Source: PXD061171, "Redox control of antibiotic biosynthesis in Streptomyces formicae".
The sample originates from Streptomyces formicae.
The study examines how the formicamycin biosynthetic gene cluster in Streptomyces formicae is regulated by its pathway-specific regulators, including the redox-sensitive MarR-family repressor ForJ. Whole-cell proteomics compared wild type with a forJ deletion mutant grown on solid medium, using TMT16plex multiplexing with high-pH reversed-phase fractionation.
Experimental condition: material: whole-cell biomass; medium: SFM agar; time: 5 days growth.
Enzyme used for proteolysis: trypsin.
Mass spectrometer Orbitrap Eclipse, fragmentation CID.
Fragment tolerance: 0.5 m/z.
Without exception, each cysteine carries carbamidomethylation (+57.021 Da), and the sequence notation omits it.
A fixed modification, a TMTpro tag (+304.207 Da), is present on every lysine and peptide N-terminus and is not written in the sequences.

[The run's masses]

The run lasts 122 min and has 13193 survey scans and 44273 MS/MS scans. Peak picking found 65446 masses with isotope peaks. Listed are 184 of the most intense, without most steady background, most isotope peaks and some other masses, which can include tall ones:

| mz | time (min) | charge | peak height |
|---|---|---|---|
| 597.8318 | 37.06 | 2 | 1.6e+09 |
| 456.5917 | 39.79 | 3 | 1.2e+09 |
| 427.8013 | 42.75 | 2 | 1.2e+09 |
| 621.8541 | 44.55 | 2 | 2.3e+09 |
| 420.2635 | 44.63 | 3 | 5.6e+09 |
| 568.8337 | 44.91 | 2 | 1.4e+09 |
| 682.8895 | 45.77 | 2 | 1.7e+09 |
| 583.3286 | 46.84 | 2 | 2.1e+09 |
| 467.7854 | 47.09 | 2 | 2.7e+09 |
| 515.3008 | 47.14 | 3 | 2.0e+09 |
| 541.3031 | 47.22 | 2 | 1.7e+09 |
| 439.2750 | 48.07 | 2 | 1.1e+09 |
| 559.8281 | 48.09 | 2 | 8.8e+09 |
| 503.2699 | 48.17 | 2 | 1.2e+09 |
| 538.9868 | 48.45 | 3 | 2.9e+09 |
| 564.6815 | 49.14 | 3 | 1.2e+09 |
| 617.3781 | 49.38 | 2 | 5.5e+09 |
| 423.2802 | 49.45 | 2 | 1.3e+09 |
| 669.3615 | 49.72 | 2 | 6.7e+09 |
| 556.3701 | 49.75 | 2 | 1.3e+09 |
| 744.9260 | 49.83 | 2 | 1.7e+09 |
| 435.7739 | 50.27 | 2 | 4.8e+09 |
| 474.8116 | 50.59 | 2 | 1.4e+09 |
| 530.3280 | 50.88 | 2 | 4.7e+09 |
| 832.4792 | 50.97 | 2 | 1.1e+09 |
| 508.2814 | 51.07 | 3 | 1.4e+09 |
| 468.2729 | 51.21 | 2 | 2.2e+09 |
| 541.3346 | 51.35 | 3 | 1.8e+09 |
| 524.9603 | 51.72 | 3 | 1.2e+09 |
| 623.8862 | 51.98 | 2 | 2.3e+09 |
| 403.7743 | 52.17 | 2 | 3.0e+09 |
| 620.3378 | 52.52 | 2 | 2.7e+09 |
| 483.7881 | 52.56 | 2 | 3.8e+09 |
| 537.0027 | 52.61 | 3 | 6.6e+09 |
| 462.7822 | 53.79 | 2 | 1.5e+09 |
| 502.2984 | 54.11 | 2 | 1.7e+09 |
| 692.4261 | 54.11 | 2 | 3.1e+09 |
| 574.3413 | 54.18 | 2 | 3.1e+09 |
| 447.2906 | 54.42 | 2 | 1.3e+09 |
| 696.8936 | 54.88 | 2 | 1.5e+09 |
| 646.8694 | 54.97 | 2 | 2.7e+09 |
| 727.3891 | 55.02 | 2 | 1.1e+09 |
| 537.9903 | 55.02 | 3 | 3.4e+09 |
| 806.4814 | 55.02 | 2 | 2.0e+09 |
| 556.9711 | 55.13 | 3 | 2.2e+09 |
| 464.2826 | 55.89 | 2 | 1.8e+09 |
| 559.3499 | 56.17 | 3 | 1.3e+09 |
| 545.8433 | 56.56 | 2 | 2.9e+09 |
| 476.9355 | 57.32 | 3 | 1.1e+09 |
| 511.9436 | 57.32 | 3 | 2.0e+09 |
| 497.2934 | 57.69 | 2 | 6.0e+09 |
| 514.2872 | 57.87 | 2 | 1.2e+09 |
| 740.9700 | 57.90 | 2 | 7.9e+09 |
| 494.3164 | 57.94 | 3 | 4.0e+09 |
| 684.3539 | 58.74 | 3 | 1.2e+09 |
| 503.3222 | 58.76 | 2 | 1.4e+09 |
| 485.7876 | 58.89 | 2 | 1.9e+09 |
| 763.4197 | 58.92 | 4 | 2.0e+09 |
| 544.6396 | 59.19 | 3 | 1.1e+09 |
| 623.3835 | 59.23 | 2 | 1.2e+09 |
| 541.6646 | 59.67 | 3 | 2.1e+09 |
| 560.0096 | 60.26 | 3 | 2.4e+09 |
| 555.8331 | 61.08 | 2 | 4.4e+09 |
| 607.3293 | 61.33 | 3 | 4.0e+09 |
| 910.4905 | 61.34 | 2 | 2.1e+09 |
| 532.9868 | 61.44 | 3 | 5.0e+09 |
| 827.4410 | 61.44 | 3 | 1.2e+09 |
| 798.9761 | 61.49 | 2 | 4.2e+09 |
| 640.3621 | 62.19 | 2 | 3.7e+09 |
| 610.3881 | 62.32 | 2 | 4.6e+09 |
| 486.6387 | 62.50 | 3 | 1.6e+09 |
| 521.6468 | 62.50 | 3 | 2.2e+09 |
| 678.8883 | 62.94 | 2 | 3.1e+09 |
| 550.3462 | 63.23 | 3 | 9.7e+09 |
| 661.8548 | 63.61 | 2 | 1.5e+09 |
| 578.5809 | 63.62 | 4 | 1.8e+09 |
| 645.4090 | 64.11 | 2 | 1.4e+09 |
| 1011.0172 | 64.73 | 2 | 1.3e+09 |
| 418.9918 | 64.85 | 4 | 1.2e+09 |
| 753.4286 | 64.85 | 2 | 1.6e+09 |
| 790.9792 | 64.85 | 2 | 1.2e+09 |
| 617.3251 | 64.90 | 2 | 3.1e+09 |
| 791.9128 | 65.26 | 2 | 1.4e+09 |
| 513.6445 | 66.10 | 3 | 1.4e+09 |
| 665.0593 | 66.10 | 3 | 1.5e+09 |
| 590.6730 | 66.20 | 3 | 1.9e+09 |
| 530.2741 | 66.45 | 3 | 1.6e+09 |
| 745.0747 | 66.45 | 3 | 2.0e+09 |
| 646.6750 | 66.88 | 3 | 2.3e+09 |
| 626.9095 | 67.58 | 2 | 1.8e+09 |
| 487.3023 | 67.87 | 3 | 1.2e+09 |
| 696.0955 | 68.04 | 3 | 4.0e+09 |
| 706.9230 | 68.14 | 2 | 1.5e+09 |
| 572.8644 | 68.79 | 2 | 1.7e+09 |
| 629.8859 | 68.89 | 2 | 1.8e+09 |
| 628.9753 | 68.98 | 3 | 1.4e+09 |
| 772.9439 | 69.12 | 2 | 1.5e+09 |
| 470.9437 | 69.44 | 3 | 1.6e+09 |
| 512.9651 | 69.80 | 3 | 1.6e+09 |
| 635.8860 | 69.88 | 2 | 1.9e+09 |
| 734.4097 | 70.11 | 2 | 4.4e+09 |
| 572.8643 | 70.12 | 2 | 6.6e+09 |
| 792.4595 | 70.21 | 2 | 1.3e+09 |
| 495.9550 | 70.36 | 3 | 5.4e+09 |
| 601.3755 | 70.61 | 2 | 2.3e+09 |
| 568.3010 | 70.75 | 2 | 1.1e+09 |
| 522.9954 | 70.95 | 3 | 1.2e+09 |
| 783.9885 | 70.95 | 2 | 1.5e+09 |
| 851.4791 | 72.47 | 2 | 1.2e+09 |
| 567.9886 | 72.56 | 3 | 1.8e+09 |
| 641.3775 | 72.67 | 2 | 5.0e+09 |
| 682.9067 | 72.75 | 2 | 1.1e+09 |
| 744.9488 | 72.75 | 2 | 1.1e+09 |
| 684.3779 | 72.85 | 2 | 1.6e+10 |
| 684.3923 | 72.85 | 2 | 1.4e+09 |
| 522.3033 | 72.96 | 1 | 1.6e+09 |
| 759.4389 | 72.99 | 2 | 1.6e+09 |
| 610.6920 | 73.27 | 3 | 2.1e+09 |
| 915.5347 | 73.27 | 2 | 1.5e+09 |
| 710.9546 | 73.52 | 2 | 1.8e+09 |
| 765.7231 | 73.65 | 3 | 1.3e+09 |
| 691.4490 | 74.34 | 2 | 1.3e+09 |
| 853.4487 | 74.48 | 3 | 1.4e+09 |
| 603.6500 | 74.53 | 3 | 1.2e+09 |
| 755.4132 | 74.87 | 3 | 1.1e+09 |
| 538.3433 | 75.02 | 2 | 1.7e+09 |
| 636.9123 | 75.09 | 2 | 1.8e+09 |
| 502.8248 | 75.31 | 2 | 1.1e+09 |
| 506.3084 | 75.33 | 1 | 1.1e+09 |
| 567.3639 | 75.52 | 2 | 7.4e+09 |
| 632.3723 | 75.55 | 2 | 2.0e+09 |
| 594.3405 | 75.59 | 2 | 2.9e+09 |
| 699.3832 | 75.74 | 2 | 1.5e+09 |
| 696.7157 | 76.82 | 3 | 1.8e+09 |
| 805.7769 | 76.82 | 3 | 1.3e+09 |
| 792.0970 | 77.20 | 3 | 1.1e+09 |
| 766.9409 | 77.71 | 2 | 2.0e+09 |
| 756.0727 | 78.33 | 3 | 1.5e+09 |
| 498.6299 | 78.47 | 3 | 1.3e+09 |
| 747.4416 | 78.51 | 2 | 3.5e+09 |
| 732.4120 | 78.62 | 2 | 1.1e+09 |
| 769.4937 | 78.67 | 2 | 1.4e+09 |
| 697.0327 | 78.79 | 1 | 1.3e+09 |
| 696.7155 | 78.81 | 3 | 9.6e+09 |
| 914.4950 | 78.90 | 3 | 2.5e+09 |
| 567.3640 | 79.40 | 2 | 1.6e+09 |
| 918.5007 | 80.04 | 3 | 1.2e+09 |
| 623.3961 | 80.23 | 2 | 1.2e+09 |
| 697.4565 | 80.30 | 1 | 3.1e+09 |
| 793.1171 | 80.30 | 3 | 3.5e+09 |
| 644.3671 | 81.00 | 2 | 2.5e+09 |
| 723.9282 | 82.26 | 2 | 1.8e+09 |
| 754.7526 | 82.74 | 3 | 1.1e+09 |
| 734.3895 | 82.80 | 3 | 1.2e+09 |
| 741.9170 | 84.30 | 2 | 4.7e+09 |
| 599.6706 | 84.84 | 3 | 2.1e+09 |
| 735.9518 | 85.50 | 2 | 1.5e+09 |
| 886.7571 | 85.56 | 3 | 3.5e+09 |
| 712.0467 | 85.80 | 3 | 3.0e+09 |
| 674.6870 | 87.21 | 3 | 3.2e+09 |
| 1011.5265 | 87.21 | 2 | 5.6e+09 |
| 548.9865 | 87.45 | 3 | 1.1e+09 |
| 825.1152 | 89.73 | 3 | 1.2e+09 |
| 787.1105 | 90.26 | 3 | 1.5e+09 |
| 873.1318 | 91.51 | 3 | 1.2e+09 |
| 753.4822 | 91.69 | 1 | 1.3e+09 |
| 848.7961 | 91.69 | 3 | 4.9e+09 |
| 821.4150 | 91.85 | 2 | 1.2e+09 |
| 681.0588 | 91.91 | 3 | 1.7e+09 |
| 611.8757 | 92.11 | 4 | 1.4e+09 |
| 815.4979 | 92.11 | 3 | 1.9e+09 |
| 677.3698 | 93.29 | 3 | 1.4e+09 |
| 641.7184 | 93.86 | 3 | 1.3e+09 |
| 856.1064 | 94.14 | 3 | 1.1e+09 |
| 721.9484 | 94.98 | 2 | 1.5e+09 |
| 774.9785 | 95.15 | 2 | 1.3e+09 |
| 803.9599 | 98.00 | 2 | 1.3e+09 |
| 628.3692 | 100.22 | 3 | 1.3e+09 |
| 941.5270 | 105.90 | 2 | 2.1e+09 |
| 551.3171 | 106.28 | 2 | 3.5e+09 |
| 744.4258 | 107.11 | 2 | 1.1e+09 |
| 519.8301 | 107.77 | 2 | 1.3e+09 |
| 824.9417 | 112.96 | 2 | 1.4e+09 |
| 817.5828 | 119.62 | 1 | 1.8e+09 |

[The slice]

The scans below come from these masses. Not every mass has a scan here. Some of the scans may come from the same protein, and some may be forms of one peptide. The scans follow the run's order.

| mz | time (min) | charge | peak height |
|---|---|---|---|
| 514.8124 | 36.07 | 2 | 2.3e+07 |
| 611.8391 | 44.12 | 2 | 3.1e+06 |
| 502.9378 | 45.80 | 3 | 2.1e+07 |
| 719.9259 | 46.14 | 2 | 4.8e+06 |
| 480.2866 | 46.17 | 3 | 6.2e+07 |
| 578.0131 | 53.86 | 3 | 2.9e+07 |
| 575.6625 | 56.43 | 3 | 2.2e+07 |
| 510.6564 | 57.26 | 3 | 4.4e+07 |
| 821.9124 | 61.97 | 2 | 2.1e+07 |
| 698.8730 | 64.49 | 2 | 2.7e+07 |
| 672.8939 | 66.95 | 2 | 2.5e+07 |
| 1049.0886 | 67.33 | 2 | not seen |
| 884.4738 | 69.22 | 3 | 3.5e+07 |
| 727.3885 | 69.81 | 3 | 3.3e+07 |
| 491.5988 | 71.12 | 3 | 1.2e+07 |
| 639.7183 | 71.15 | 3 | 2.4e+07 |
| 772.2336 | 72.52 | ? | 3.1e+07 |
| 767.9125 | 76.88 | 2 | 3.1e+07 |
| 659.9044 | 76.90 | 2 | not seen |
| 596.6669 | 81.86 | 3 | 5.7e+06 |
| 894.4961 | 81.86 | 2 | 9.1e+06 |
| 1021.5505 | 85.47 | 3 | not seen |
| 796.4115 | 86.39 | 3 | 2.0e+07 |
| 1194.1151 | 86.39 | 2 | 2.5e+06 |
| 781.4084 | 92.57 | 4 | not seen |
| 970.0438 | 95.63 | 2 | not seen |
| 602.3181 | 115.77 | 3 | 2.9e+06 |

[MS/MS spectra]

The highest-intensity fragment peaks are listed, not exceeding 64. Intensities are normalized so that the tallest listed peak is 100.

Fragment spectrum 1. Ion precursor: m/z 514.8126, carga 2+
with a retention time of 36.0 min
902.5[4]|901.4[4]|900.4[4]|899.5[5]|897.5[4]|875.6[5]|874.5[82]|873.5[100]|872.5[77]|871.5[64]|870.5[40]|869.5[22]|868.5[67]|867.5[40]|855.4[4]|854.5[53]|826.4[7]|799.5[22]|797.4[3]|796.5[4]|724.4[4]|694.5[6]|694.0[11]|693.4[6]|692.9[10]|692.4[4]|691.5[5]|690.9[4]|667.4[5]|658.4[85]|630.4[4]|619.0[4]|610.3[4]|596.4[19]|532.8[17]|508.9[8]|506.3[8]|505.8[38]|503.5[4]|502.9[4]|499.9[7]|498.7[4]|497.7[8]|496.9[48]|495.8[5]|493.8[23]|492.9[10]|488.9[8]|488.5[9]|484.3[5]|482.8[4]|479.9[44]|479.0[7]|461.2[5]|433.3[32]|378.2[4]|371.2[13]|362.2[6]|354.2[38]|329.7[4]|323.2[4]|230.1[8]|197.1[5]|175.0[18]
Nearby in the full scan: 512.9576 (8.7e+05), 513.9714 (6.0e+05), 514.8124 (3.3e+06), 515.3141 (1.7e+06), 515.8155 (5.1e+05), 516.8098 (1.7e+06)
Sequence: GAPQPVR
Estimated probability: 80%
Source protein: Rieske domain-containing protein (KY5_4242, A0A291QBT2), if the peptide is right
Assigned peaks: y(1) +R 175.0 | y(3) +PV 371.2 | y(5) +PQ 596.4 | y(6) +A 667.4 | b(1) +G 362.2 | b(2) +A 433.3 | b(4) +PQ 658.4 | b(6) +PV 854.5 | y(3)-NH3 354.2 | a(4) 630.4 | parent-H2O 2+ 505.8 | b(6) M+1 855.4

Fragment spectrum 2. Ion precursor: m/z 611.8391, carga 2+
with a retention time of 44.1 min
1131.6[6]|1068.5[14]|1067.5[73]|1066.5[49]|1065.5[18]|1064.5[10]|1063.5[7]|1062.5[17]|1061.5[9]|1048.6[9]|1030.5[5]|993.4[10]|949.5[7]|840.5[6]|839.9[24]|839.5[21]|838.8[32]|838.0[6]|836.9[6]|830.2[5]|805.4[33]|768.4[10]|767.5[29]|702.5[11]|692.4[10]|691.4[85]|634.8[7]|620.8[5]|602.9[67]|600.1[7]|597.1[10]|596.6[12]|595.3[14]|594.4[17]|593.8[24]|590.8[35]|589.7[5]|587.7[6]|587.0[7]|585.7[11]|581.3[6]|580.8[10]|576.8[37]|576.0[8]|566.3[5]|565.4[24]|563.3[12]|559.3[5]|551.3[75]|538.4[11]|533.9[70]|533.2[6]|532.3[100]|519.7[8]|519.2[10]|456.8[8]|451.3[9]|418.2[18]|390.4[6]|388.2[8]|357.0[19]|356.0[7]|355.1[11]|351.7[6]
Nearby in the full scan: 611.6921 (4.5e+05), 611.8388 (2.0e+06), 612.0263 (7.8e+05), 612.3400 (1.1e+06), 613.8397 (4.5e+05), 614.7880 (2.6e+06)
Sequence: LGTDGGGSVR
Estimated probability: 50%
Runners-up: IGTDGGGSVR, 50%
Source protein: Amidase (KY5_2970, A0A291Q8V3)
Assigned peaks, taking the likeliest candidate: y(6) 532.3 | y(9) +GTD 805.4 | b(4) 691.4 | b(8) 949.5 | b(9) +V 1048.6 | b(3)-NH3 559.3 | b(9)-H2O 1030.5 | a(1) 390.4 | y(4) or b(1) 418.2 | parent-H2O 2+ 602.9 | y(6) M+1 533.2 | b(4) M+1 692.4

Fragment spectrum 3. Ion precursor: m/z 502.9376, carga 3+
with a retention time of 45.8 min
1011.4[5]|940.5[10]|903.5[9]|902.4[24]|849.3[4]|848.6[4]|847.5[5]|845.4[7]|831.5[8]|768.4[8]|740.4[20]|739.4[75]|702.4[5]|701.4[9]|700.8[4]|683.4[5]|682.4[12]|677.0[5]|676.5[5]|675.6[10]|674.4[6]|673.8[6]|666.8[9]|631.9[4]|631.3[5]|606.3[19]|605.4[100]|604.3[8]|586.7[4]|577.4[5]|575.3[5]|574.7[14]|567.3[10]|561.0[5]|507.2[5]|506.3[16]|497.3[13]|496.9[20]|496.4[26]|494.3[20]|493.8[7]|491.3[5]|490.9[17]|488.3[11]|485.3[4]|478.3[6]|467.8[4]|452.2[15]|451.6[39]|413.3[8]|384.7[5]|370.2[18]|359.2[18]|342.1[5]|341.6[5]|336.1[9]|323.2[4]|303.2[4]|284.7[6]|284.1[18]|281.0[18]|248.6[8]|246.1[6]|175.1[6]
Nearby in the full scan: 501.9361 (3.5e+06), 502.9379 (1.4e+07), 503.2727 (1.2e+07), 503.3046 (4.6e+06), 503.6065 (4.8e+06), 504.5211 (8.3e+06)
Sequence: SNVYGDAHLAR
Estimated probability: 99%
Source protein: Putative MerR-family transcriptional regulator (KY5_3995, A0A291QC25)
Assigned peaks: y(1) +R 175.1 | y(2) +A 246.1 | y(3) +L 359.2 | y(4) +H 496.4 | y(4) 2+ 248.6 | y(5) +A 567.3 | y(5) 2+ 284.1 | y(6) +D 682.4 | y(6) 2+ 341.6 | y(7) +G 739.4 | y(7) 2+ 370.2 | y(8) +Y 902.4 | y(8) 2+ 451.6 | b(2) +SN 506.3 | b(3) +V 605.4 | b(4) +Y 768.4 | b(5) 2+ +G 413.3 | b(6) +D 940.5 | b(7) +A 1011.4 | b(8) 2+ +H 574.7 | b(9) 2+ +L 631.3 | b(10) 2+ +A 666.8 | b(2)-H2O 488.3 | a(3) 577.4 | parent-H2O 3+ 496.9 | b(2) M+1 507.2 | b(3) M+1 606.3 | y(6) M+1 683.4 | y(7) M+1 740.4 | y(8) M+1 903.5

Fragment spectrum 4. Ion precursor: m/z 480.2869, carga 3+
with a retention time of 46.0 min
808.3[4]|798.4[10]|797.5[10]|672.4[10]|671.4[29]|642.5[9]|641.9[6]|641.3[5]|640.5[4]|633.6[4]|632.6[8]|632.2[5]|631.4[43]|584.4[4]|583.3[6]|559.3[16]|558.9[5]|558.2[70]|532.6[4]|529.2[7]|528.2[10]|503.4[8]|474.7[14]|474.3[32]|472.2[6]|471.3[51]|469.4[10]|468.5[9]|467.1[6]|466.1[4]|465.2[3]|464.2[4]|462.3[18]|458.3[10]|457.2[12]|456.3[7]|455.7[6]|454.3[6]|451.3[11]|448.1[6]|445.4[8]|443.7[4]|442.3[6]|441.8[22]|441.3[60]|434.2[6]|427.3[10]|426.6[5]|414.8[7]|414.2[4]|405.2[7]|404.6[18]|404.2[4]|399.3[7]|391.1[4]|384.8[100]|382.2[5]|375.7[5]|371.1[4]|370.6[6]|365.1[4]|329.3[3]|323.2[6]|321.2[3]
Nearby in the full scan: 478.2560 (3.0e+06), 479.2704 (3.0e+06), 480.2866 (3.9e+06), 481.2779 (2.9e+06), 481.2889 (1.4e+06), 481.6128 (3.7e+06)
Sequence: VVQHLSPAQR
Estimated probability: 99%
Source protein: Amidase (KY5_2970, A0A291Q8V3)
Assigned peaks: y(4) 471.3 | y(5) +S 558.2 | y(6) +L 671.4 | y(7) 2+ +H 404.6 | b(2) +VV 503.4 | b(3) +Q 631.4 | b(4) 2+ +H 384.8 | b(5) 2+ +L 441.3 | parent-H2O 3+ 474.3 | y(4) M+1 472.2 | y(6) M+1 672.4

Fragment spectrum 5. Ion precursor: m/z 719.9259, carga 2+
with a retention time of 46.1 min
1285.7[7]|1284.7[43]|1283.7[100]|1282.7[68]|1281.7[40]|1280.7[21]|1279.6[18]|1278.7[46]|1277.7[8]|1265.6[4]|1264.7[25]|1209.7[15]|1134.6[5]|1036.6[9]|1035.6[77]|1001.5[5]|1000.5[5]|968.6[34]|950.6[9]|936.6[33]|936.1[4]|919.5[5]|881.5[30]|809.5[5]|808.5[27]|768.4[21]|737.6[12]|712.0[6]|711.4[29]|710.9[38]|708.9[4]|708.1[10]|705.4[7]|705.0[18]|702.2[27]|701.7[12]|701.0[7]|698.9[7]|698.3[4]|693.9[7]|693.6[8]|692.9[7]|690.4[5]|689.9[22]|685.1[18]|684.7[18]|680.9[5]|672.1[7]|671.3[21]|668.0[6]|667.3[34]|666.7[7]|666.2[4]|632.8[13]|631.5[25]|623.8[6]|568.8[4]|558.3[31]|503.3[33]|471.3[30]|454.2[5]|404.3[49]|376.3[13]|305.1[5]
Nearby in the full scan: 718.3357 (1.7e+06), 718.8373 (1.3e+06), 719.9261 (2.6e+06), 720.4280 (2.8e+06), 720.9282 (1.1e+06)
The same neutral mass as scan 4, at another charge and at about the same time. The peaks in common include scan 4's b(2), b(3), y(4), y(5) and y(6).
Sequence: VVQHLSPAQR
Estimated probability: 99%
Source protein: Amidase (KY5_2970, A0A291Q8V3)
Assigned peaks: y(4) 471.3 | y(5) +S 558.3 | y(6) +L 671.3 | y(7) +H 808.5 | y(8) +Q 936.6 | y(9) +V 1035.6 | b(1) +V 404.3 | b(2) +V 503.3 | b(3) +Q 631.5 | b(4) +H 768.4 | b(5) +L 881.5 | b(6) +S 968.6 | b(8) 2+ +PA 568.8 | b(9) +Q 1264.7 | y(4)-NH3 454.2 | y(8)-NH3 919.5 | b(6)-H2O 950.6 | a(1) 376.3 | parent-H2O 2+ 710.9 | y(6) M+1 672.1 | y(7) M+1 809.5 | y(9) M+1 1036.6 | b(9) M+1 1265.6

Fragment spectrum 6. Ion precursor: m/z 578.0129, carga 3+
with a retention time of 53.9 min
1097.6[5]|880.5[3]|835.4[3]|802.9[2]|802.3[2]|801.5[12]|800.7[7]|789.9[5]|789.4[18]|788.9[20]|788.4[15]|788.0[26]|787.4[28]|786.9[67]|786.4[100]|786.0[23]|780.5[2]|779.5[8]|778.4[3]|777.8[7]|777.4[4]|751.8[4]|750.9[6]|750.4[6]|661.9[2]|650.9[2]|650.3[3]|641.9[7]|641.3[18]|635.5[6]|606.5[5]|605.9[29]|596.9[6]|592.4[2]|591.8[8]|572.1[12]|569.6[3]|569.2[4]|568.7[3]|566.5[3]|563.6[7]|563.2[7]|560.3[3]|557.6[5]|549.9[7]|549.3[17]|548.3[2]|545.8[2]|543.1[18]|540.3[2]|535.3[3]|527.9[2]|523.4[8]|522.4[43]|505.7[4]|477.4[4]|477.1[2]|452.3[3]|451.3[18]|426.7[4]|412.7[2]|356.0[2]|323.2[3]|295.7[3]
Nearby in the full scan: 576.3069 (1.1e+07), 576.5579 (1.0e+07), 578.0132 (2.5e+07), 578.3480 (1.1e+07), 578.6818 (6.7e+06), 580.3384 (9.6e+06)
Sequence: REYVTGSIAK
Estimated probability: 99%
Source protein: Htaa domain-containing protein (KY5_2269c, A0A291Q726)
Assigned peaks: y(1) +K 451.3 | y(2) +A 522.4 | y(3) +I 635.5 | y(5) +GS 779.5 | y(6) +T 880.5 | b(5) 2+ 477.4 | b(7) +GS 1097.6 | b(7) 2+ 549.3 | b(8) 2+ +I 605.9 | b(9) 2+ +A 641.3 | b(4)-NH3 835.4 | y(1) M+1 452.3 | y(2) M+1 523.4 | y(5) M+1 780.5

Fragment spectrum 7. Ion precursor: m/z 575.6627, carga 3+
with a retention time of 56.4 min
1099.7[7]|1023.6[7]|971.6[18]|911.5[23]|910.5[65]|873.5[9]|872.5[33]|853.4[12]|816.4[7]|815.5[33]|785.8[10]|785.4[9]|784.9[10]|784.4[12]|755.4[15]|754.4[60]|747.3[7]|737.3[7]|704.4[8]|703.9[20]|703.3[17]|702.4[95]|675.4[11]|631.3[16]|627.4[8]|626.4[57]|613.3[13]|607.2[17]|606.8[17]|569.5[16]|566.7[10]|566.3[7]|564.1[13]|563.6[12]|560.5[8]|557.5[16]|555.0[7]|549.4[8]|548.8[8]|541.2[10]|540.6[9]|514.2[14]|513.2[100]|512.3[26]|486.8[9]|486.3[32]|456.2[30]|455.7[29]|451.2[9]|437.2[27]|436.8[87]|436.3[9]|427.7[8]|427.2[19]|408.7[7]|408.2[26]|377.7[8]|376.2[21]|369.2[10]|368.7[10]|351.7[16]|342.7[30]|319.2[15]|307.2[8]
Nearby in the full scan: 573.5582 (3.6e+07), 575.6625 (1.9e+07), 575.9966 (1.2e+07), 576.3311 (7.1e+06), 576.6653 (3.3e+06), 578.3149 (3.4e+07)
Sequence: APGTAIGVQLGHSGR
Estimated probability: 99%
Source protein: Anthraniloyl-CoA monooxygenase (KY5_6122, A0A291QH52)
Assigned peaks: y(3) +SGR 319.2 | y(4) +H 456.2 | y(5) +G 513.2 | y(6) +L 626.4 | y(7) +Q 754.4 | y(7) 2+ 377.7 | y(8) +V 853.4 | y(8) 2+ 427.2 | y(9) +G 910.5 | y(9) 2+ 455.7 | y(10) +I 1023.6 | y(14) 2+ 675.4 | b(1) +A 376.2 | b(4) +PGT 631.3 | b(5) +A 702.4 | b(6) +I 815.5 | b(7) +G 872.5 | b(7) 2+ 436.8 | b(8) +V 971.6 | b(8) 2+ 486.3 | b(9) +Q 1099.7 | b(10) 2+ +L 606.8 | b(12) 2+ +GH 703.9 | b(13) 2+ +S 747.3 | y(7)-NH3 737.3 | b(4)-H2O 613.3 | y(10) 2+ or b(3)-H2O 512.3 | y(5) M+1 514.2 | y(6) M+1 627.4 | b(5) M+1 703.3 | y(7) M+1 755.4 | b(6) M+1 816.4 | b(7) M+1 873.5 | y(9) M+1 911.5

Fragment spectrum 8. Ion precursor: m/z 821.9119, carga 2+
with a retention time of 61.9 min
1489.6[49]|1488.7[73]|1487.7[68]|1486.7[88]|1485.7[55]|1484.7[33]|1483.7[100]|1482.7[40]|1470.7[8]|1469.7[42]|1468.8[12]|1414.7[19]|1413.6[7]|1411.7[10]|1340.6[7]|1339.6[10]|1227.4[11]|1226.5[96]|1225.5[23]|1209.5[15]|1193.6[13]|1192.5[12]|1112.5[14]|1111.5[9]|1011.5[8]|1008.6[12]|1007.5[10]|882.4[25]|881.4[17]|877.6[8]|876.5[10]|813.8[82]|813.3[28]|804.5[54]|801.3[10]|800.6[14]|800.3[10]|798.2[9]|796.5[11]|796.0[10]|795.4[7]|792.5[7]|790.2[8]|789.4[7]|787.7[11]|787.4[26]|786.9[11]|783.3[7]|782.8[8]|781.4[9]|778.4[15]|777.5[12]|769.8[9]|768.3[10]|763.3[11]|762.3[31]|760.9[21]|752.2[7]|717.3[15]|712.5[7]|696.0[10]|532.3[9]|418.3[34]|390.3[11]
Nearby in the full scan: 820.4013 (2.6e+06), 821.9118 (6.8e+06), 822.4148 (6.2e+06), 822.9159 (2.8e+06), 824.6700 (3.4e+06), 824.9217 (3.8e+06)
Sequence: INTENMGQFER
Estimated probability: 90%
Source protein: Iron-sulfur cluster assembly protein SufB (KY5_1846c, A0A291Q605)
Assigned peaks: y(7) 881.4 | y(9) +TE 1111.5 | y(10) +N 1225.5 | b(1) +I 418.3 | b(2) +N 532.3 | b(4) +TE 762.3 | b(5) +N 876.5 | b(6) +M 1007.5 | b(8) +GQ 1192.5 | b(9) +F 1339.6 | b(10) +E 1468.8 | a(1) 390.3 | parent-NH3 2+ 813.8 | b(4) M+1 763.3 | b(9) M+1 1340.6

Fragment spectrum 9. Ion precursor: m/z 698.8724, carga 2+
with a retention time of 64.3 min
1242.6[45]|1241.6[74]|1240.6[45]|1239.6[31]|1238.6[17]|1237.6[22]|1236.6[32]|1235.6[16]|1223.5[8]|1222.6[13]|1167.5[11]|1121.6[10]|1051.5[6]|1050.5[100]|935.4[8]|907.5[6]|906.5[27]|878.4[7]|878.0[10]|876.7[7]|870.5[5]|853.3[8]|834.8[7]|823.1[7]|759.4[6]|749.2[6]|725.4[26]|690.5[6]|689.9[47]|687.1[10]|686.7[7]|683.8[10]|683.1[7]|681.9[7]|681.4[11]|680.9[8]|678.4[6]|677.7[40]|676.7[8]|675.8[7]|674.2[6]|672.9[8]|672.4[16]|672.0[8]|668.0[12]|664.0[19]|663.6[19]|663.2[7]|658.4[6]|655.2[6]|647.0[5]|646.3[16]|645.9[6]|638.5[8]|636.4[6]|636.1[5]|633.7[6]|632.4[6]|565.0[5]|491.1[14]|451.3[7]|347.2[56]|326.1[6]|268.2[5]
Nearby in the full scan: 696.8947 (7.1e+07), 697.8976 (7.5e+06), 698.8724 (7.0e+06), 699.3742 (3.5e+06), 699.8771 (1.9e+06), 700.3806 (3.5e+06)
Sequence: GEFSPLDATR
Estimated probability: 99%
Source protein: Amidase (KY5_2970, A0A291Q8V3)
Assigned peaks: y(3) +ATR 347.2 | y(6) +PLD 672.4 | y(7) +S 759.4 | y(8) +F 906.5 | b(2) +GE 491.1 | b(3) +F 638.5 | b(4) +S 725.4 | b(6) +PL 935.4 | b(7) +D 1050.5 | b(8) +A 1121.6 | b(9) +T 1222.6 | y(6)-NH3 655.2 | parent-H2O 2+ 689.9 | b(7) M+1 1051.5 | b(9) M+1 1223.5

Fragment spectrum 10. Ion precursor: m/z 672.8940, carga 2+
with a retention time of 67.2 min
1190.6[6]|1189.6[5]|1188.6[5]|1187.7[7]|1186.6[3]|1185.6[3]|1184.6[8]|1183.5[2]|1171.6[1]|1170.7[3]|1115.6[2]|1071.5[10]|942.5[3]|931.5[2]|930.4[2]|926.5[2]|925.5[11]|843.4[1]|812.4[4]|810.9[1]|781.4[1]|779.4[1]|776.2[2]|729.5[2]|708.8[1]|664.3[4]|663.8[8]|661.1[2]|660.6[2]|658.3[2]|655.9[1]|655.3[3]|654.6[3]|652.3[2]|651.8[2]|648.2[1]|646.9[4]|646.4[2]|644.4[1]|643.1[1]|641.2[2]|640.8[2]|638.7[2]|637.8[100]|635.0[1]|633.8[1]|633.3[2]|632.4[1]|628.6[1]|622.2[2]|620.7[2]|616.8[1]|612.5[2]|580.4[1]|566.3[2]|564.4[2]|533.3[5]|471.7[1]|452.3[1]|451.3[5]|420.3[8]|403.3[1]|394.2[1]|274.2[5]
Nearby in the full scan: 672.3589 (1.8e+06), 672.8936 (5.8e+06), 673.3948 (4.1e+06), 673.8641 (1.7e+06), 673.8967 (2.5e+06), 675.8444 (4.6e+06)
Sequence: DLPVNVEVR
Estimated probability: 99%
Source protein: Putative glycosyl transferase (KY5_2661c, A0A291Q7K3)
Assigned peaks: y(2) +VR 274.2 | y(7) 812.4 | y(8) +L 925.5 | b(1) +D 420.3 | b(2) +L 533.3 | b(6) 942.5 | b(7) +E 1071.5 | b(8) +V 1170.7 | parent-H2O 2+ 663.8 | y(8) M+1 926.5 | b(8) M+1 1171.6

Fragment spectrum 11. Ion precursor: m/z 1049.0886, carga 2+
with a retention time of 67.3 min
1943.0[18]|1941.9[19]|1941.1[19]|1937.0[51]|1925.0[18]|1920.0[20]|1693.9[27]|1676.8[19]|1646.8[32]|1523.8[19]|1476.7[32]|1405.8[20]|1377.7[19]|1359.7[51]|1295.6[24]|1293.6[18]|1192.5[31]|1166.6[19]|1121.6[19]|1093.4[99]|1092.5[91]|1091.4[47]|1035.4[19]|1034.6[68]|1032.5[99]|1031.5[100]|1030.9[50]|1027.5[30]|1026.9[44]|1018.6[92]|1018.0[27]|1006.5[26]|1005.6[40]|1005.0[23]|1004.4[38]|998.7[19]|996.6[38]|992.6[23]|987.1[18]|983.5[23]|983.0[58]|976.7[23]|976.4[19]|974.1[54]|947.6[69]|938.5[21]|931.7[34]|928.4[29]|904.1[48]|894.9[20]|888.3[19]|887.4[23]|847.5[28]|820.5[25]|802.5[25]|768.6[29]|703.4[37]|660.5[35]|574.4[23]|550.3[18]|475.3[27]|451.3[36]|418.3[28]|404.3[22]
Sequence: VAVEVEDGKGTLSAN
Estimated probability: 99%
Source protein: Htaa domain-containing protein (KY5_2269c, A0A291Q726)
Assigned peaks: y(9) 1166.6 | y(10) +E 1295.6 | y(12) +EV 1523.8 | b(2) +VA 475.3 | b(3) +V 574.4 | b(4) +E 703.4 | b(5) +V 802.5 | b(6) +E 931.7 | b(9) 2+ +DGK 768.6 | b(12) 2+ +GTL 904.1 | b(13) 2+ +S 947.6 | b(14) 2+ +A 983.0 | y(11)-NH3 1377.7 | b(1) or y(4) 404.3 | y(14) 2+ or b(11) 2+ 847.5 | y(14)-NH3 or b(11)-NH3 1676.8 | y(14) or b(11) 1693.9

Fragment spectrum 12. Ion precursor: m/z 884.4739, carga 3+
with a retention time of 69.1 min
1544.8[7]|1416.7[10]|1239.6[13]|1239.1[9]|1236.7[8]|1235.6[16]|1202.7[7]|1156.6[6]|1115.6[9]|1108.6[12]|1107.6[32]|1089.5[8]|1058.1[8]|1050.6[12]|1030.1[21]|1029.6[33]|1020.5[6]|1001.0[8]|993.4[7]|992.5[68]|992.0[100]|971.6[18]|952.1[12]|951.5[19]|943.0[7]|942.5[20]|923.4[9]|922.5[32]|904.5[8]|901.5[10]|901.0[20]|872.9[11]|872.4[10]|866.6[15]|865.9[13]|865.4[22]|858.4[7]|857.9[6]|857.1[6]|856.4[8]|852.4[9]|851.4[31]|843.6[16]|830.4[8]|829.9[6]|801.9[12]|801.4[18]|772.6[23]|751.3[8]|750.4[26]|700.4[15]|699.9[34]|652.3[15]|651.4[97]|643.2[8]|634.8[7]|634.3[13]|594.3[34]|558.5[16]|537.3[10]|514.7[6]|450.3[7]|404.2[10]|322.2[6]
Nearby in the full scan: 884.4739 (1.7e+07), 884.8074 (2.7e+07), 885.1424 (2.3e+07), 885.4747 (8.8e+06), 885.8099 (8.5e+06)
Sequence: VTGPIAQGSSTLQGGAATVGGSQFR
Estimated probability: 99%
Source protein: Htaa domain-containing protein (KY5_2269c, A0A291Q726)
Assigned peaks: y(2) +FR 322.2 | y(3) +Q 450.3 | y(4) +S 537.3 | y(5) +G 594.3 | y(6) +G 651.4 | y(7) +V 750.4 | y(8) +T 851.4 | y(9) +A 922.5 | y(11) +GA 1050.6 | y(12) +G 1107.6 | y(13) +Q 1235.6 | b(1) +V 404.2 | b(5) 772.6 | b(6) +A 843.6 | b(7) +Q 971.6 | b(9) +GS 1115.6 | b(9) 2+ 558.5 | b(10) +S 1202.7 | b(12) +TL 1416.7 | b(13) +Q 1544.8 | b(14) 2+ +G 801.4 | b(15) 2+ +G 830.4 | b(16) 2+ +A 865.4 | b(17) 2+ +A 901.0 | b(18) 2+ +T 951.5 | b(19) 2+ +V 1001.0 | b(20) 2+ +G 1029.6 | b(21) 2+ +G 1058.1 | b(24) 2+ +SQF 1239.6 | y(6)-NH3 634.3 | y(9)-H2O 904.5 | y(12)-H2O 1089.5 | b(12)-H2O 2+ 699.9 | b(16)-H2O 2+ 856.4 | b(18)-H2O 2+ 942.5 | b(19)-H2O 2+ 992.0 | b(20)-H2O 2+ 1020.5 | b(23)-H2O 2+ 1156.6 | y(6) M+1 652.3 | y(7) M+1 751.3 | y(8) M+1 852.4 | y(9) M+1 923.4 | y(12) M+1 1108.6 | y(13) M+1 1236.7

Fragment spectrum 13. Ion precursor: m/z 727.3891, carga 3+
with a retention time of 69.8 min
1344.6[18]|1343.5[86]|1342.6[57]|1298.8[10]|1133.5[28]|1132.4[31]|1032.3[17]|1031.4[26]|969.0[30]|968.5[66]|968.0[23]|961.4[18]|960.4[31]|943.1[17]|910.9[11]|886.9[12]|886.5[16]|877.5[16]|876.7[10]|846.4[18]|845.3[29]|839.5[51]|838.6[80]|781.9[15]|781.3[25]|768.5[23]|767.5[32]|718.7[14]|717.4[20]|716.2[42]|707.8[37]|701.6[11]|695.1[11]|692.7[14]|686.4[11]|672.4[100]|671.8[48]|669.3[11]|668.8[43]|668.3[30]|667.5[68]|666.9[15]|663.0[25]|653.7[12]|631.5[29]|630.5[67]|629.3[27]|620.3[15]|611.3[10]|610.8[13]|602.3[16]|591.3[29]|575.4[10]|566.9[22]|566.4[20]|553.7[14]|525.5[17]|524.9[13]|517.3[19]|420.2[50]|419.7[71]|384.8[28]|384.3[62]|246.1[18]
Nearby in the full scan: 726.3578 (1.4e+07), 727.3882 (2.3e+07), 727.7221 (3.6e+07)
Sequence: VLLHAPLTADEPEEDAR
Estimated probability: 99%
Source protein: Membrane protein (KY5_0393, A0A291Q105)
Assigned peaks: y(2) +AR 246.1 | y(6) 716.2 | y(7) +E 845.3 | y(8) +D 960.4 | y(9) +A 1031.4 | y(10) +T 1132.4 | y(10) 2+ 566.9 | y(12) +PL 1342.6 | y(12) 2+ 671.8 | y(13) 2+ +A 707.8 | b(2) +VL 517.3 | b(3) +L 630.5 | b(4) +H 767.5 | b(4) 2+ 384.3 | b(5) +A 838.6 | b(5) 2+ 419.7 | b(7) 2+ +PL 524.9 | b(8) 2+ +T 575.4 | b(9) 2+ +A 610.8 | b(10) 2+ +D 668.8 | b(12) 2+ +EP 781.3 | b(14) 2+ +EE 910.9 | b(15) 2+ +D 968.5 | b(8)-H2O 2+ 566.4 | b(3) M+1 631.5 | y(6) M+1 717.4 | b(5) M+1 839.5 | y(7) M+1 846.4 | y(8) M+1 961.4 | y(9) M+1 1032.3

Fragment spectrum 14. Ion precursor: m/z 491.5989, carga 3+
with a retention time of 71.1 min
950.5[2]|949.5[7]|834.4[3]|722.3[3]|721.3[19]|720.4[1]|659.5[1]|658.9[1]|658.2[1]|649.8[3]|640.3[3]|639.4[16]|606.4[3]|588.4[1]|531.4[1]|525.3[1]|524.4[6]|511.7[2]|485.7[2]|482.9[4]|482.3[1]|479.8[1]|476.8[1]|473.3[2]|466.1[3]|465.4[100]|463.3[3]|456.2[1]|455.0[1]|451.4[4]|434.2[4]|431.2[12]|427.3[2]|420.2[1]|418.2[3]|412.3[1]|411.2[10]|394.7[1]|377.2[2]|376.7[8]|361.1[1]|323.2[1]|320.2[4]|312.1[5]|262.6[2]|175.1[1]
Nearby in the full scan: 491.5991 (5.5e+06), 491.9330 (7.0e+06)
Sequence: WDDIDIVHR
Estimated probability: 99%
Source protein: Anthraniloyl-CoA monooxygenase (KY5_6122, A0A291QH52)
Assigned peaks: y(2) +HR 312.1 | y(3) +V 411.2 | y(4) +I 524.4 | y(5) +D 639.4 | y(5) 2+ 320.2 | y(6) 2+ +I 376.7 | y(7) 2+ +D 434.2 | b(2) +WD 606.4 | b(3) +D 721.3 | b(4) +I 834.4 | b(5) +D 949.5 | b(8) 2+ +IVH 649.8 | y(8)-H2O 2+ 482.9 | a(1) 463.3 | parent-H2O 3+ 485.7 | y(3) M+1 412.3 | y(4) M+1 525.3 | y(5) M+1 640.3 | b(3) M+1 722.3 | b(5) M+1 950.5

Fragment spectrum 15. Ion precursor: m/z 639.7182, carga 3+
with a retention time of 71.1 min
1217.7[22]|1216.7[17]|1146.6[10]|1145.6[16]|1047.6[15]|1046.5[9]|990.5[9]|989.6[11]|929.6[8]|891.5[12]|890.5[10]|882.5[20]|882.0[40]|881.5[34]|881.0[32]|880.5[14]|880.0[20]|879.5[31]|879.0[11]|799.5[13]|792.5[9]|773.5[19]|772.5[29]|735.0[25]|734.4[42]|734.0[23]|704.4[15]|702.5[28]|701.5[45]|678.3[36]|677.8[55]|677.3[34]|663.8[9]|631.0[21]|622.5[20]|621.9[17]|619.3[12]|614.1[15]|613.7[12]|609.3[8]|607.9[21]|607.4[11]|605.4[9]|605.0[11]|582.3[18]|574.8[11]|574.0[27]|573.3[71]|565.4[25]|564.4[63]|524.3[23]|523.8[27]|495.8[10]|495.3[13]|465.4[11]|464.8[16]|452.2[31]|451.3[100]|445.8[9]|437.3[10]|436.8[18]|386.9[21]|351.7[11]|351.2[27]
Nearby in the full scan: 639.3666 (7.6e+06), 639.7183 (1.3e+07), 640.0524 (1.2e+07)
Sequence: GNLDSVVGVAHIK
Estimated probability: 99%
Source protein: Membrane protein (KY5_0393, A0A291Q105)
Assigned peaks: y(1) +K 451.3 | y(2) +I 564.4 | y(3) +H 701.5 | y(4) +A 772.5 | y(4) 2+ 386.9 | y(6) 2+ +GV 464.8 | y(9) 2+ +SVV 607.9 | b(4) 704.4 | b(6) +SV 890.5 | b(6) 2+ 445.8 | b(7) +V 989.6 | b(7) 2+ 495.3 | b(8) +G 1046.5 | b(8) 2+ 523.8 | b(9) +V 1145.6 | b(9) 2+ 573.3 | b(10) +A 1216.7 | b(11) 2+ +H 677.8 | b(12) 2+ +I 734.0 | y(1) M+1 452.2 | y(2) M+1 565.4 | b(7) M+1 990.5 | b(9) M+1 1146.6

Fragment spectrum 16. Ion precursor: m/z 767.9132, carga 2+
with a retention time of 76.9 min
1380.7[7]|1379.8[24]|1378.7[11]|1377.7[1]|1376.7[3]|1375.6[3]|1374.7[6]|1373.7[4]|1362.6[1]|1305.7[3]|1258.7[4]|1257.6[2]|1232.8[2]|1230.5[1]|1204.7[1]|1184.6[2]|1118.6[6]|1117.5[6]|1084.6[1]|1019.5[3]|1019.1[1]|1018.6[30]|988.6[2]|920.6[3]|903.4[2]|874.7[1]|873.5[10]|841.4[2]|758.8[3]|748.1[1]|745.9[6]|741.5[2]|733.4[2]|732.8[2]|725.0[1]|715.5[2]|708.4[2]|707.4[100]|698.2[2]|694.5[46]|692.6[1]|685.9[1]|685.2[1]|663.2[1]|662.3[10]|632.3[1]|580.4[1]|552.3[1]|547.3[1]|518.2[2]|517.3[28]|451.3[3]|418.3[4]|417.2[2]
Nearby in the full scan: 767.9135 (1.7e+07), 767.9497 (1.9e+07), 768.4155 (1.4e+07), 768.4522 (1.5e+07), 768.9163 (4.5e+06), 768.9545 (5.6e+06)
Sequence: IEDAAVDWGVR
Estimated probability: 99%
Source protein: Htaa domain-containing protein (KY5_2269c, A0A291Q726)
Assigned peaks: y(4) 517.3 | y(8) 873.5 | y(10) +ED 1117.5 | b(1) +I 418.3 | b(3) +ED 662.3 | b(7) 1018.6 | b(8) +W 1204.7 | y(4) M+1 518.2 | b(3) M+1 663.2 | y(8) M+1 874.7

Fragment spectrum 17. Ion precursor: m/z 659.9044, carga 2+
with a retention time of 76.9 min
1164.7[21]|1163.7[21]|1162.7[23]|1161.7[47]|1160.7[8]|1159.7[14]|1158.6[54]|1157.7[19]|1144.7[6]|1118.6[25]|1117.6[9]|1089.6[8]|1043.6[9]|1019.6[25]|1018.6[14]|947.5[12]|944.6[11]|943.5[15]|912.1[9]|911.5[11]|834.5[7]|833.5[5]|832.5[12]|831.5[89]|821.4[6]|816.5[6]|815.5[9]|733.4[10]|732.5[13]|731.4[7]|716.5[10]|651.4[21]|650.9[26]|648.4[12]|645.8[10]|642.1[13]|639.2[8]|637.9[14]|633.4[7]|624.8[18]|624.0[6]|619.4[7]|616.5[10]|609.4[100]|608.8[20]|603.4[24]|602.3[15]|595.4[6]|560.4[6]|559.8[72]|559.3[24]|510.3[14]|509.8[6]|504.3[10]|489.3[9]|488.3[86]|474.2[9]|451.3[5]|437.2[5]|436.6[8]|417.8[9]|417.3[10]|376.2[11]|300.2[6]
Sequence: AQVLDLVTR
Estimated probability: 99%
Source protein: histidinol-phosphate transaminase (KY5_0513, A0A291Q1B5)
Assigned peaks: y(4) 488.3 | y(7) +VLD 815.5 | y(8) +Q 943.5 | b(1) +A 376.2 | b(2) +Q 504.3 | b(5) +VLD 831.5 | b(7) +LV 1043.6 | b(8) +T 1144.7 | y(5) or b(3) 603.4 | y(6) or b(4) 716.5 | parent-H2O 2+ 650.9 | y(4) M+1 489.3 | b(5) M+1 832.5

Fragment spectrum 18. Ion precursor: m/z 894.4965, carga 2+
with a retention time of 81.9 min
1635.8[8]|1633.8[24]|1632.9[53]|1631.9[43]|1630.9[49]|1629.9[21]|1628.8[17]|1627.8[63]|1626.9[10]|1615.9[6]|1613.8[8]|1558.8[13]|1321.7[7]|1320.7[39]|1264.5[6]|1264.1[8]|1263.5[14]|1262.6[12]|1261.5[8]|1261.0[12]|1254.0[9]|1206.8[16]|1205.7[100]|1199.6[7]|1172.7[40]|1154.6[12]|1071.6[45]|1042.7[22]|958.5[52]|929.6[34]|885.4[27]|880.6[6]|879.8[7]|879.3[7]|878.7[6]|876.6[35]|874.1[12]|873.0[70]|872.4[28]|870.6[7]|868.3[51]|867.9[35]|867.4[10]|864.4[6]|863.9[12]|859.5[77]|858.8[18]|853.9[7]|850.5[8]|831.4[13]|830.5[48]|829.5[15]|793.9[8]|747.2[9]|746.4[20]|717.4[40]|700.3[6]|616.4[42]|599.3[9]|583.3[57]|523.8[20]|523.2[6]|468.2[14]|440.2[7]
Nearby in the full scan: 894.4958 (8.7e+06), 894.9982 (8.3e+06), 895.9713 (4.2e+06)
Sequence: YDYLVLTPGSVTR
Estimated probability: 99%
Source protein: NADH dehydrogenase (KY5_0937, A0A291Q392)
Assigned peaks: y(6) 616.4 | y(7) +T 717.4 | y(8) +L 830.5 | y(9) +V 929.6 | y(10) +L 1042.7 | y(11) +Y 1205.7 | y(12) +D 1320.7 | b(1) +Y 468.2 | b(2) +D 583.3 | b(3) +Y 746.4 | b(4) +L 859.5 | b(5) +V 958.5 | b(6) +L 1071.6 | b(7) +T 1172.7 | b(12) 1613.8 | y(6)-NH3 599.3 | y(7)-NH3 700.3 | b(7)-H2O 1154.6 | a(1) 440.2 | parent-H2O 2+ 885.4 | b(3) M+1 747.2 | y(8) M+1 831.4 | y(11) M+1 1206.8 | y(12) M+1 1321.7

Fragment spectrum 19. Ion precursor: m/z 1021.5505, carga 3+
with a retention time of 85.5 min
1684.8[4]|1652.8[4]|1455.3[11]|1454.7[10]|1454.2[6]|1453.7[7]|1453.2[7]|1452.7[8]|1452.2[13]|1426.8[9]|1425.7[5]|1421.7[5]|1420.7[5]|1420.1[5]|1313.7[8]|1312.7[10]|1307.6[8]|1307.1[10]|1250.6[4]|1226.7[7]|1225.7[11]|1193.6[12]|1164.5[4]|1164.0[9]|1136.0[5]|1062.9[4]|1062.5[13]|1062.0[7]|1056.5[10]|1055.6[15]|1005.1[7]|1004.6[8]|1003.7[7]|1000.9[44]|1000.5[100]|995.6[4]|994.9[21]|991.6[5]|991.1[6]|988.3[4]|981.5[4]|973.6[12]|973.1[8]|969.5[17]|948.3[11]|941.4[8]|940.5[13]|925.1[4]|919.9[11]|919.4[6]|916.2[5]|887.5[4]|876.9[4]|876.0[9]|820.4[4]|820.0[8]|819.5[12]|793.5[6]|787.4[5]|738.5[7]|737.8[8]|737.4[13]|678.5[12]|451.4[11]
Sequence: KPM(ox)PNWGSDLSGIDFDNIK
Estimated probability: 98%
Source protein: Iron-sulfur cluster assembly protein SufB (KY5_1846c, A0A291Q605)
Assigned peaks: y(1) +K 451.4 | y(3) +NI 678.5 | y(4) +D 793.5 | y(5) +F 940.5 | y(6) +D 1055.6 | y(8) +GI 1225.7 | y(9) +S 1312.7 | y(10) +L 1425.7 | y(13) +GSD 1684.8 | y(18) 2+ 1164.0 | b(1) +K 737.4 | b(3) +PM(ox) 981.5 | b(9) 2+ 819.5 | b(10) 2+ +L 876.0 | b(11) 2+ +S 919.9 | b(12) 2+ +G 948.3 | b(13) 2+ +I 1004.6 | b(14) 2+ +D 1062.5 | b(15) 2+ +F 1136.0 | b(17) 2+ +DN 1250.6 | b(18) 2+ +I 1307.1 | b(13)-H2O 2+ 995.6 | y(5) M+1 941.4 | y(6) M+1 1056.5 | y(8) M+1 1226.7 | y(9) M+1 1313.7

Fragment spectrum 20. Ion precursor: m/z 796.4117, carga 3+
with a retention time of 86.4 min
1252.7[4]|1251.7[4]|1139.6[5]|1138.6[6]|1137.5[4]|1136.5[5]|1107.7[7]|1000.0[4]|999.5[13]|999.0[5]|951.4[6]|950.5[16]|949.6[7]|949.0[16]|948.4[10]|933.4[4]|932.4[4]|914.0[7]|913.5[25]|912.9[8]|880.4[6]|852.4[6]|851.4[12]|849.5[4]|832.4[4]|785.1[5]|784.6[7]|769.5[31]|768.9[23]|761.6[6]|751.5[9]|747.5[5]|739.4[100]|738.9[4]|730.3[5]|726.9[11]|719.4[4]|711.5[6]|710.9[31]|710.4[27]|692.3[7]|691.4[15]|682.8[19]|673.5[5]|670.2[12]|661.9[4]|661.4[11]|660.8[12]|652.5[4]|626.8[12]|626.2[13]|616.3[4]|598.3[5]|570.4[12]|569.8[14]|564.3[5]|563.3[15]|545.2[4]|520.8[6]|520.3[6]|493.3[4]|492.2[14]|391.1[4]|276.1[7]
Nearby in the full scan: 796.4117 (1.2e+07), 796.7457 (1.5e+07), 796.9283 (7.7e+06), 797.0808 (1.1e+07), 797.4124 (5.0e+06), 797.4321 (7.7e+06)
Sequence: NTTSPYAVISVVCGAATDTR
Estimated probability: 99%
Source protein: Parallel beta-helix repeat (KY5_3676, A0A291QB51)
Assigned peaks: y(2) +TR 276.1 | y(3) +D 391.1 | y(4) +T 492.2 | y(5) +A 563.3 | y(7) +GA 691.4 | y(8) +C 851.4 | y(9) +V 950.5 | y(11) +SV 1136.5 | b(2) +NT 520.3 | b(8) 1138.6 | b(8) 2+ 569.8 | b(9) +I 1251.7 | b(10) 2+ +S 670.2 | b(11) 2+ +V 719.4 | b(12) 2+ +V 768.9 | b(15) 2+ +CGA 913.5 | b(16) 2+ +A 948.4 | b(17) 2+ +T 999.5 | y(5)-H2O 545.2 | y(9)-H2O 932.4 | y(9)-NH3 933.4 | b(10)-H2O 2+ 660.8 | y(14) 2+ or b(11)-H2O 2+ 710.4 | y(4) M+1 493.3 | y(5) M+1 564.3 | y(7) M+1 692.3 | y(8) M+1 852.4 | y(11) M+1 1137.5 | b(8) M+1 1139.6 | b(9) M+1 1252.7

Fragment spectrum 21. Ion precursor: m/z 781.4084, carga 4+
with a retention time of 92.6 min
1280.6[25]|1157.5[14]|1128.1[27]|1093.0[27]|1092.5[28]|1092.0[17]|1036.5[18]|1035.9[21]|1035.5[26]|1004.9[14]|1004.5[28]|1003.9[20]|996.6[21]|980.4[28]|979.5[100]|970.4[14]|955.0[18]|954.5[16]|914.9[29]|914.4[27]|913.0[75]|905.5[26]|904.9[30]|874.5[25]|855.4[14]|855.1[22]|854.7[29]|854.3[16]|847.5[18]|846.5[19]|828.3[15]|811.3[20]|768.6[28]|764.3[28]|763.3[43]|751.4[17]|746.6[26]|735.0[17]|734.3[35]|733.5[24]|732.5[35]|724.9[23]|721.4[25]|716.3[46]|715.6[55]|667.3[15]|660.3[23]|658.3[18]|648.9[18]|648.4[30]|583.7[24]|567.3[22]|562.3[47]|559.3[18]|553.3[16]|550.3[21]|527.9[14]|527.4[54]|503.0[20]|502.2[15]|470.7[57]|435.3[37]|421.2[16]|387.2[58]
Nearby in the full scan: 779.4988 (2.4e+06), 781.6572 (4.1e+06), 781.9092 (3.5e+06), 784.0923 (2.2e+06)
Sequence: AADIGHALIEGDLLDVVHPAPPDDPDR
Estimated probability: 99%
Source protein: Uncharacterized protein (KY5_6839c, A0A291QK02)
Assigned peaks: y(3) +PDR 387.2 | y(4) +D 502.2 | y(7) +PPD 811.3 | y(9) +PA 979.5 | y(15) 2+ 828.3 | y(17) 2+ +GD 914.9 | y(20) 2+ +LIE 1092.5 | y(24) 3+ 854.7 | b(3) +AAD 562.3 | b(5) +IG 732.5 | b(6) 2+ +H 435.3 | b(7) 2+ +A 470.7 | b(8) 2+ +L 527.4 | b(10) 2+ +IE 648.4 | b(12) 2+ +GD 734.3 | b(16) 2+ 955.0 | b(24) 3+ 913.0 | y(13) 2+ or b(18) 3+ 715.6 | y(9) M+1 980.4

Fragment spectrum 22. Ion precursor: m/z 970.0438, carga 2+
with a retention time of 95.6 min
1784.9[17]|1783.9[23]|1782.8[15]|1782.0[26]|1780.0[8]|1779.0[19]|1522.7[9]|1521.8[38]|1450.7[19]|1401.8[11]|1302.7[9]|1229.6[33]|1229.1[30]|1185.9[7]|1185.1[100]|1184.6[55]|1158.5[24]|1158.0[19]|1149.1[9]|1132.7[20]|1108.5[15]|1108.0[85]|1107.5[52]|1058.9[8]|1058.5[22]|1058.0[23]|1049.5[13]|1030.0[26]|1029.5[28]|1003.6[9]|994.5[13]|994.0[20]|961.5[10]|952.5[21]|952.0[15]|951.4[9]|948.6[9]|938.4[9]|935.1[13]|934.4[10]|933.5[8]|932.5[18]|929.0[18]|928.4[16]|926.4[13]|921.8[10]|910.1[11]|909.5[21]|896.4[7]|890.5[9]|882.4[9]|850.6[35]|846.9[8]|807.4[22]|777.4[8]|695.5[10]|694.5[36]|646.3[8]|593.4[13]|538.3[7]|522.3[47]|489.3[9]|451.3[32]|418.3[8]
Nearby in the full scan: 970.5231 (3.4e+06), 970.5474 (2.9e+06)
Sequence: LASNSLLEGLVYAER
Estimated probability: 90%
Source protein: L-aspartate oxidase (KY5_4478, A0A291QDB0)
Assigned peaks: y(4) 538.3 | y(7) +GLV 807.4 | y(9) +LE 1049.5 | y(13) 1450.7 | y(14) +A 1521.8 | b(1) +L 418.3 | b(2) +A 489.3 | b(5) +SNS 777.4 | b(6) +L 890.5 | b(7) +L 1003.6 | b(8) +E 1132.7 | b(10) +GL 1302.7 | b(11) +V 1401.8 | y(14) M+1 1522.7

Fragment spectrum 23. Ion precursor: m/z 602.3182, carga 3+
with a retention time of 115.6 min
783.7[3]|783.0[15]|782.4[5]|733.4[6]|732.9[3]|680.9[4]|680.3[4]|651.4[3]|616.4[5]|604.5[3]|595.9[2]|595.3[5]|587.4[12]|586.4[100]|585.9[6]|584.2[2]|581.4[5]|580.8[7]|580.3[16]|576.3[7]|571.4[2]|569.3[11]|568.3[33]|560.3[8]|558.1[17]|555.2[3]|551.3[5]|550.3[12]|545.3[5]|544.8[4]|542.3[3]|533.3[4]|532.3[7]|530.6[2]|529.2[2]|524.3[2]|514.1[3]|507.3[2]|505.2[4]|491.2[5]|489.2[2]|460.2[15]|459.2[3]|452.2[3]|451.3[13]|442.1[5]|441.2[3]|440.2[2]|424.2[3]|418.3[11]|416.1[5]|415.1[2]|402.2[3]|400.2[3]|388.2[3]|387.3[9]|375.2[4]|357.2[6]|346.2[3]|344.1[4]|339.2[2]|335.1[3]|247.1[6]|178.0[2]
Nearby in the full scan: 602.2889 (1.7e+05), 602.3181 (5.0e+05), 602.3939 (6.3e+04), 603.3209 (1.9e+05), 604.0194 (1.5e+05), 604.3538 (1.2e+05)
Sequence: unassigned

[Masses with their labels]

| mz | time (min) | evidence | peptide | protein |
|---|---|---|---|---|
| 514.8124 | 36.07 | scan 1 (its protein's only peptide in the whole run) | GAPQPVR (uncertain) | Rieske domain-containing protein (A0A291QBT2), if the peptide is right (rests on one peptide) |
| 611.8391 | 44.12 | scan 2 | LGTDGGGSVR (I or L uncertain) | Amidase (A0A291Q8V3) |
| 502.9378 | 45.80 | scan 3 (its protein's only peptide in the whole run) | SNVYGDAHLAR | Putative MerR-family transcriptional regulator (A0A291QC25) (rests on one peptide) |
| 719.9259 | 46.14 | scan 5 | VVQHLSPAQR | Amidase (A0A291Q8V3) |
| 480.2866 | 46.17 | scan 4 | VVQHLSPAQR | Amidase (A0A291Q8V3) |
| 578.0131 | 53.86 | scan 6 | REYVTGSIAK | Htaa domain-containing protein (A0A291Q726) |
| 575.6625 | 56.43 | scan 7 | APGTAIGVQLGHSGR | Anthraniloyl-CoA monooxygenase (A0A291QH52) |
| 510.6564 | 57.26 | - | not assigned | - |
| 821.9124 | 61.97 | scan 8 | INTENMGQFER | Iron-sulfur cluster assembly protein SufB (A0A291Q605) |
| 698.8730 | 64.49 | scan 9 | GEFSPLDATR | Amidase (A0A291Q8V3) |
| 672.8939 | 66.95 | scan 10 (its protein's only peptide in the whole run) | DLPVNVEVR | Putative glycosyl transferase (A0A291Q7K3) (rests on one peptide) |
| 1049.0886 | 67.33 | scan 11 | VAVEVEDGKGTLSAN | Htaa domain-containing protein (A0A291Q726) |
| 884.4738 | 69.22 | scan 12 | VTGPIAQGSSTLQGGAATVGGSQFR | Htaa domain-containing protein (A0A291Q726) |
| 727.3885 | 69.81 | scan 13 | VLLHAPLTADEPEEDAR | Membrane protein (A0A291Q105) |
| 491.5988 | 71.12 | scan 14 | WDDIDIVHR | Anthraniloyl-CoA monooxygenase (A0A291QH52) |
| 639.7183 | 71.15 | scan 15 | GNLDSVVGVAHIK | Membrane protein (A0A291Q105) |
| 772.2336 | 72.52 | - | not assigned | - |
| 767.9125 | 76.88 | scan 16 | IEDAAVDWGVR | Htaa domain-containing protein (A0A291Q726) |
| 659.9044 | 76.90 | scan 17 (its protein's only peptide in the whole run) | AQVLDLVTR | histidinol-phosphate transaminase (A0A291Q1B5) (rests on one peptide) |
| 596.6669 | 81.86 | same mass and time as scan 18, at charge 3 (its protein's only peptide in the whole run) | YDYLVLTPGSVTR | NADH dehydrogenase (A0A291Q392) (rests on one peptide) |
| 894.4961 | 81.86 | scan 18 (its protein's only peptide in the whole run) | YDYLVLTPGSVTR | NADH dehydrogenase (A0A291Q392) (rests on one peptide) |
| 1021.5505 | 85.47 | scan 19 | KPM(ox)PNWGSDLSGIDFDNIK | Iron-sulfur cluster assembly protein SufB (A0A291Q605) |
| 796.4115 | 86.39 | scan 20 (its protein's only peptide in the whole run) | NTTSPYAVISVVCGAATDTR | Parallel beta-helix repeat (A0A291QB51) (rests on one peptide) |
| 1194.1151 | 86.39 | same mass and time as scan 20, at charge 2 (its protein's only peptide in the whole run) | NTTSPYAVISVVCGAATDTR | Parallel beta-helix repeat (A0A291QB51) (rests on one peptide) |
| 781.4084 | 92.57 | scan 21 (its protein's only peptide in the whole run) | AADIGHALIEGDLLDVVHPAPPDDPDR | Uncharacterized protein (A0A291QK02) (rests on one peptide) |
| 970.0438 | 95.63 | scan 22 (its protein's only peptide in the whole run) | LASNSLLEGLVYAER | L-aspartate oxidase (A0A291QDB0) (rests on one peptide) |
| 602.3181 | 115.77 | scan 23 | not assigned | - |

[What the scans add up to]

- Scans 2, 4, 5 and 9: 3 peptides of Amidase (KY5_2970, A0A291Q8V3). These scans cover residues 19-28, 173-182 and 321-330 of its 467 residues.
- Scans 6, 11, 12 and 16: 4 peptides of Htaa domain-containing protein (KY5_2269c, A0A291Q726). These scans cover residues 56-80, 244-254, 258-267 and 322-336 of its 485 residues.
- Scans 7 and 14: 2 peptides of Anthraniloyl-CoA monooxygenase (KY5_6122, A0A291QH52). These scans cover residues 94-102 and 494-508 of its 777 residues.
- Scans 8 and 19: 2 peptides of Iron-sulfur cluster assembly protein SufB (KY5_1846c, A0A291Q605). These scans cover residues 69-87 and 213-223 of its 474 residues.
- Scans 13 and 15: 2 peptides of Membrane protein (KY5_0393, A0A291Q105). These scans cover residues 256-268 and 428-444 of its 444 residues.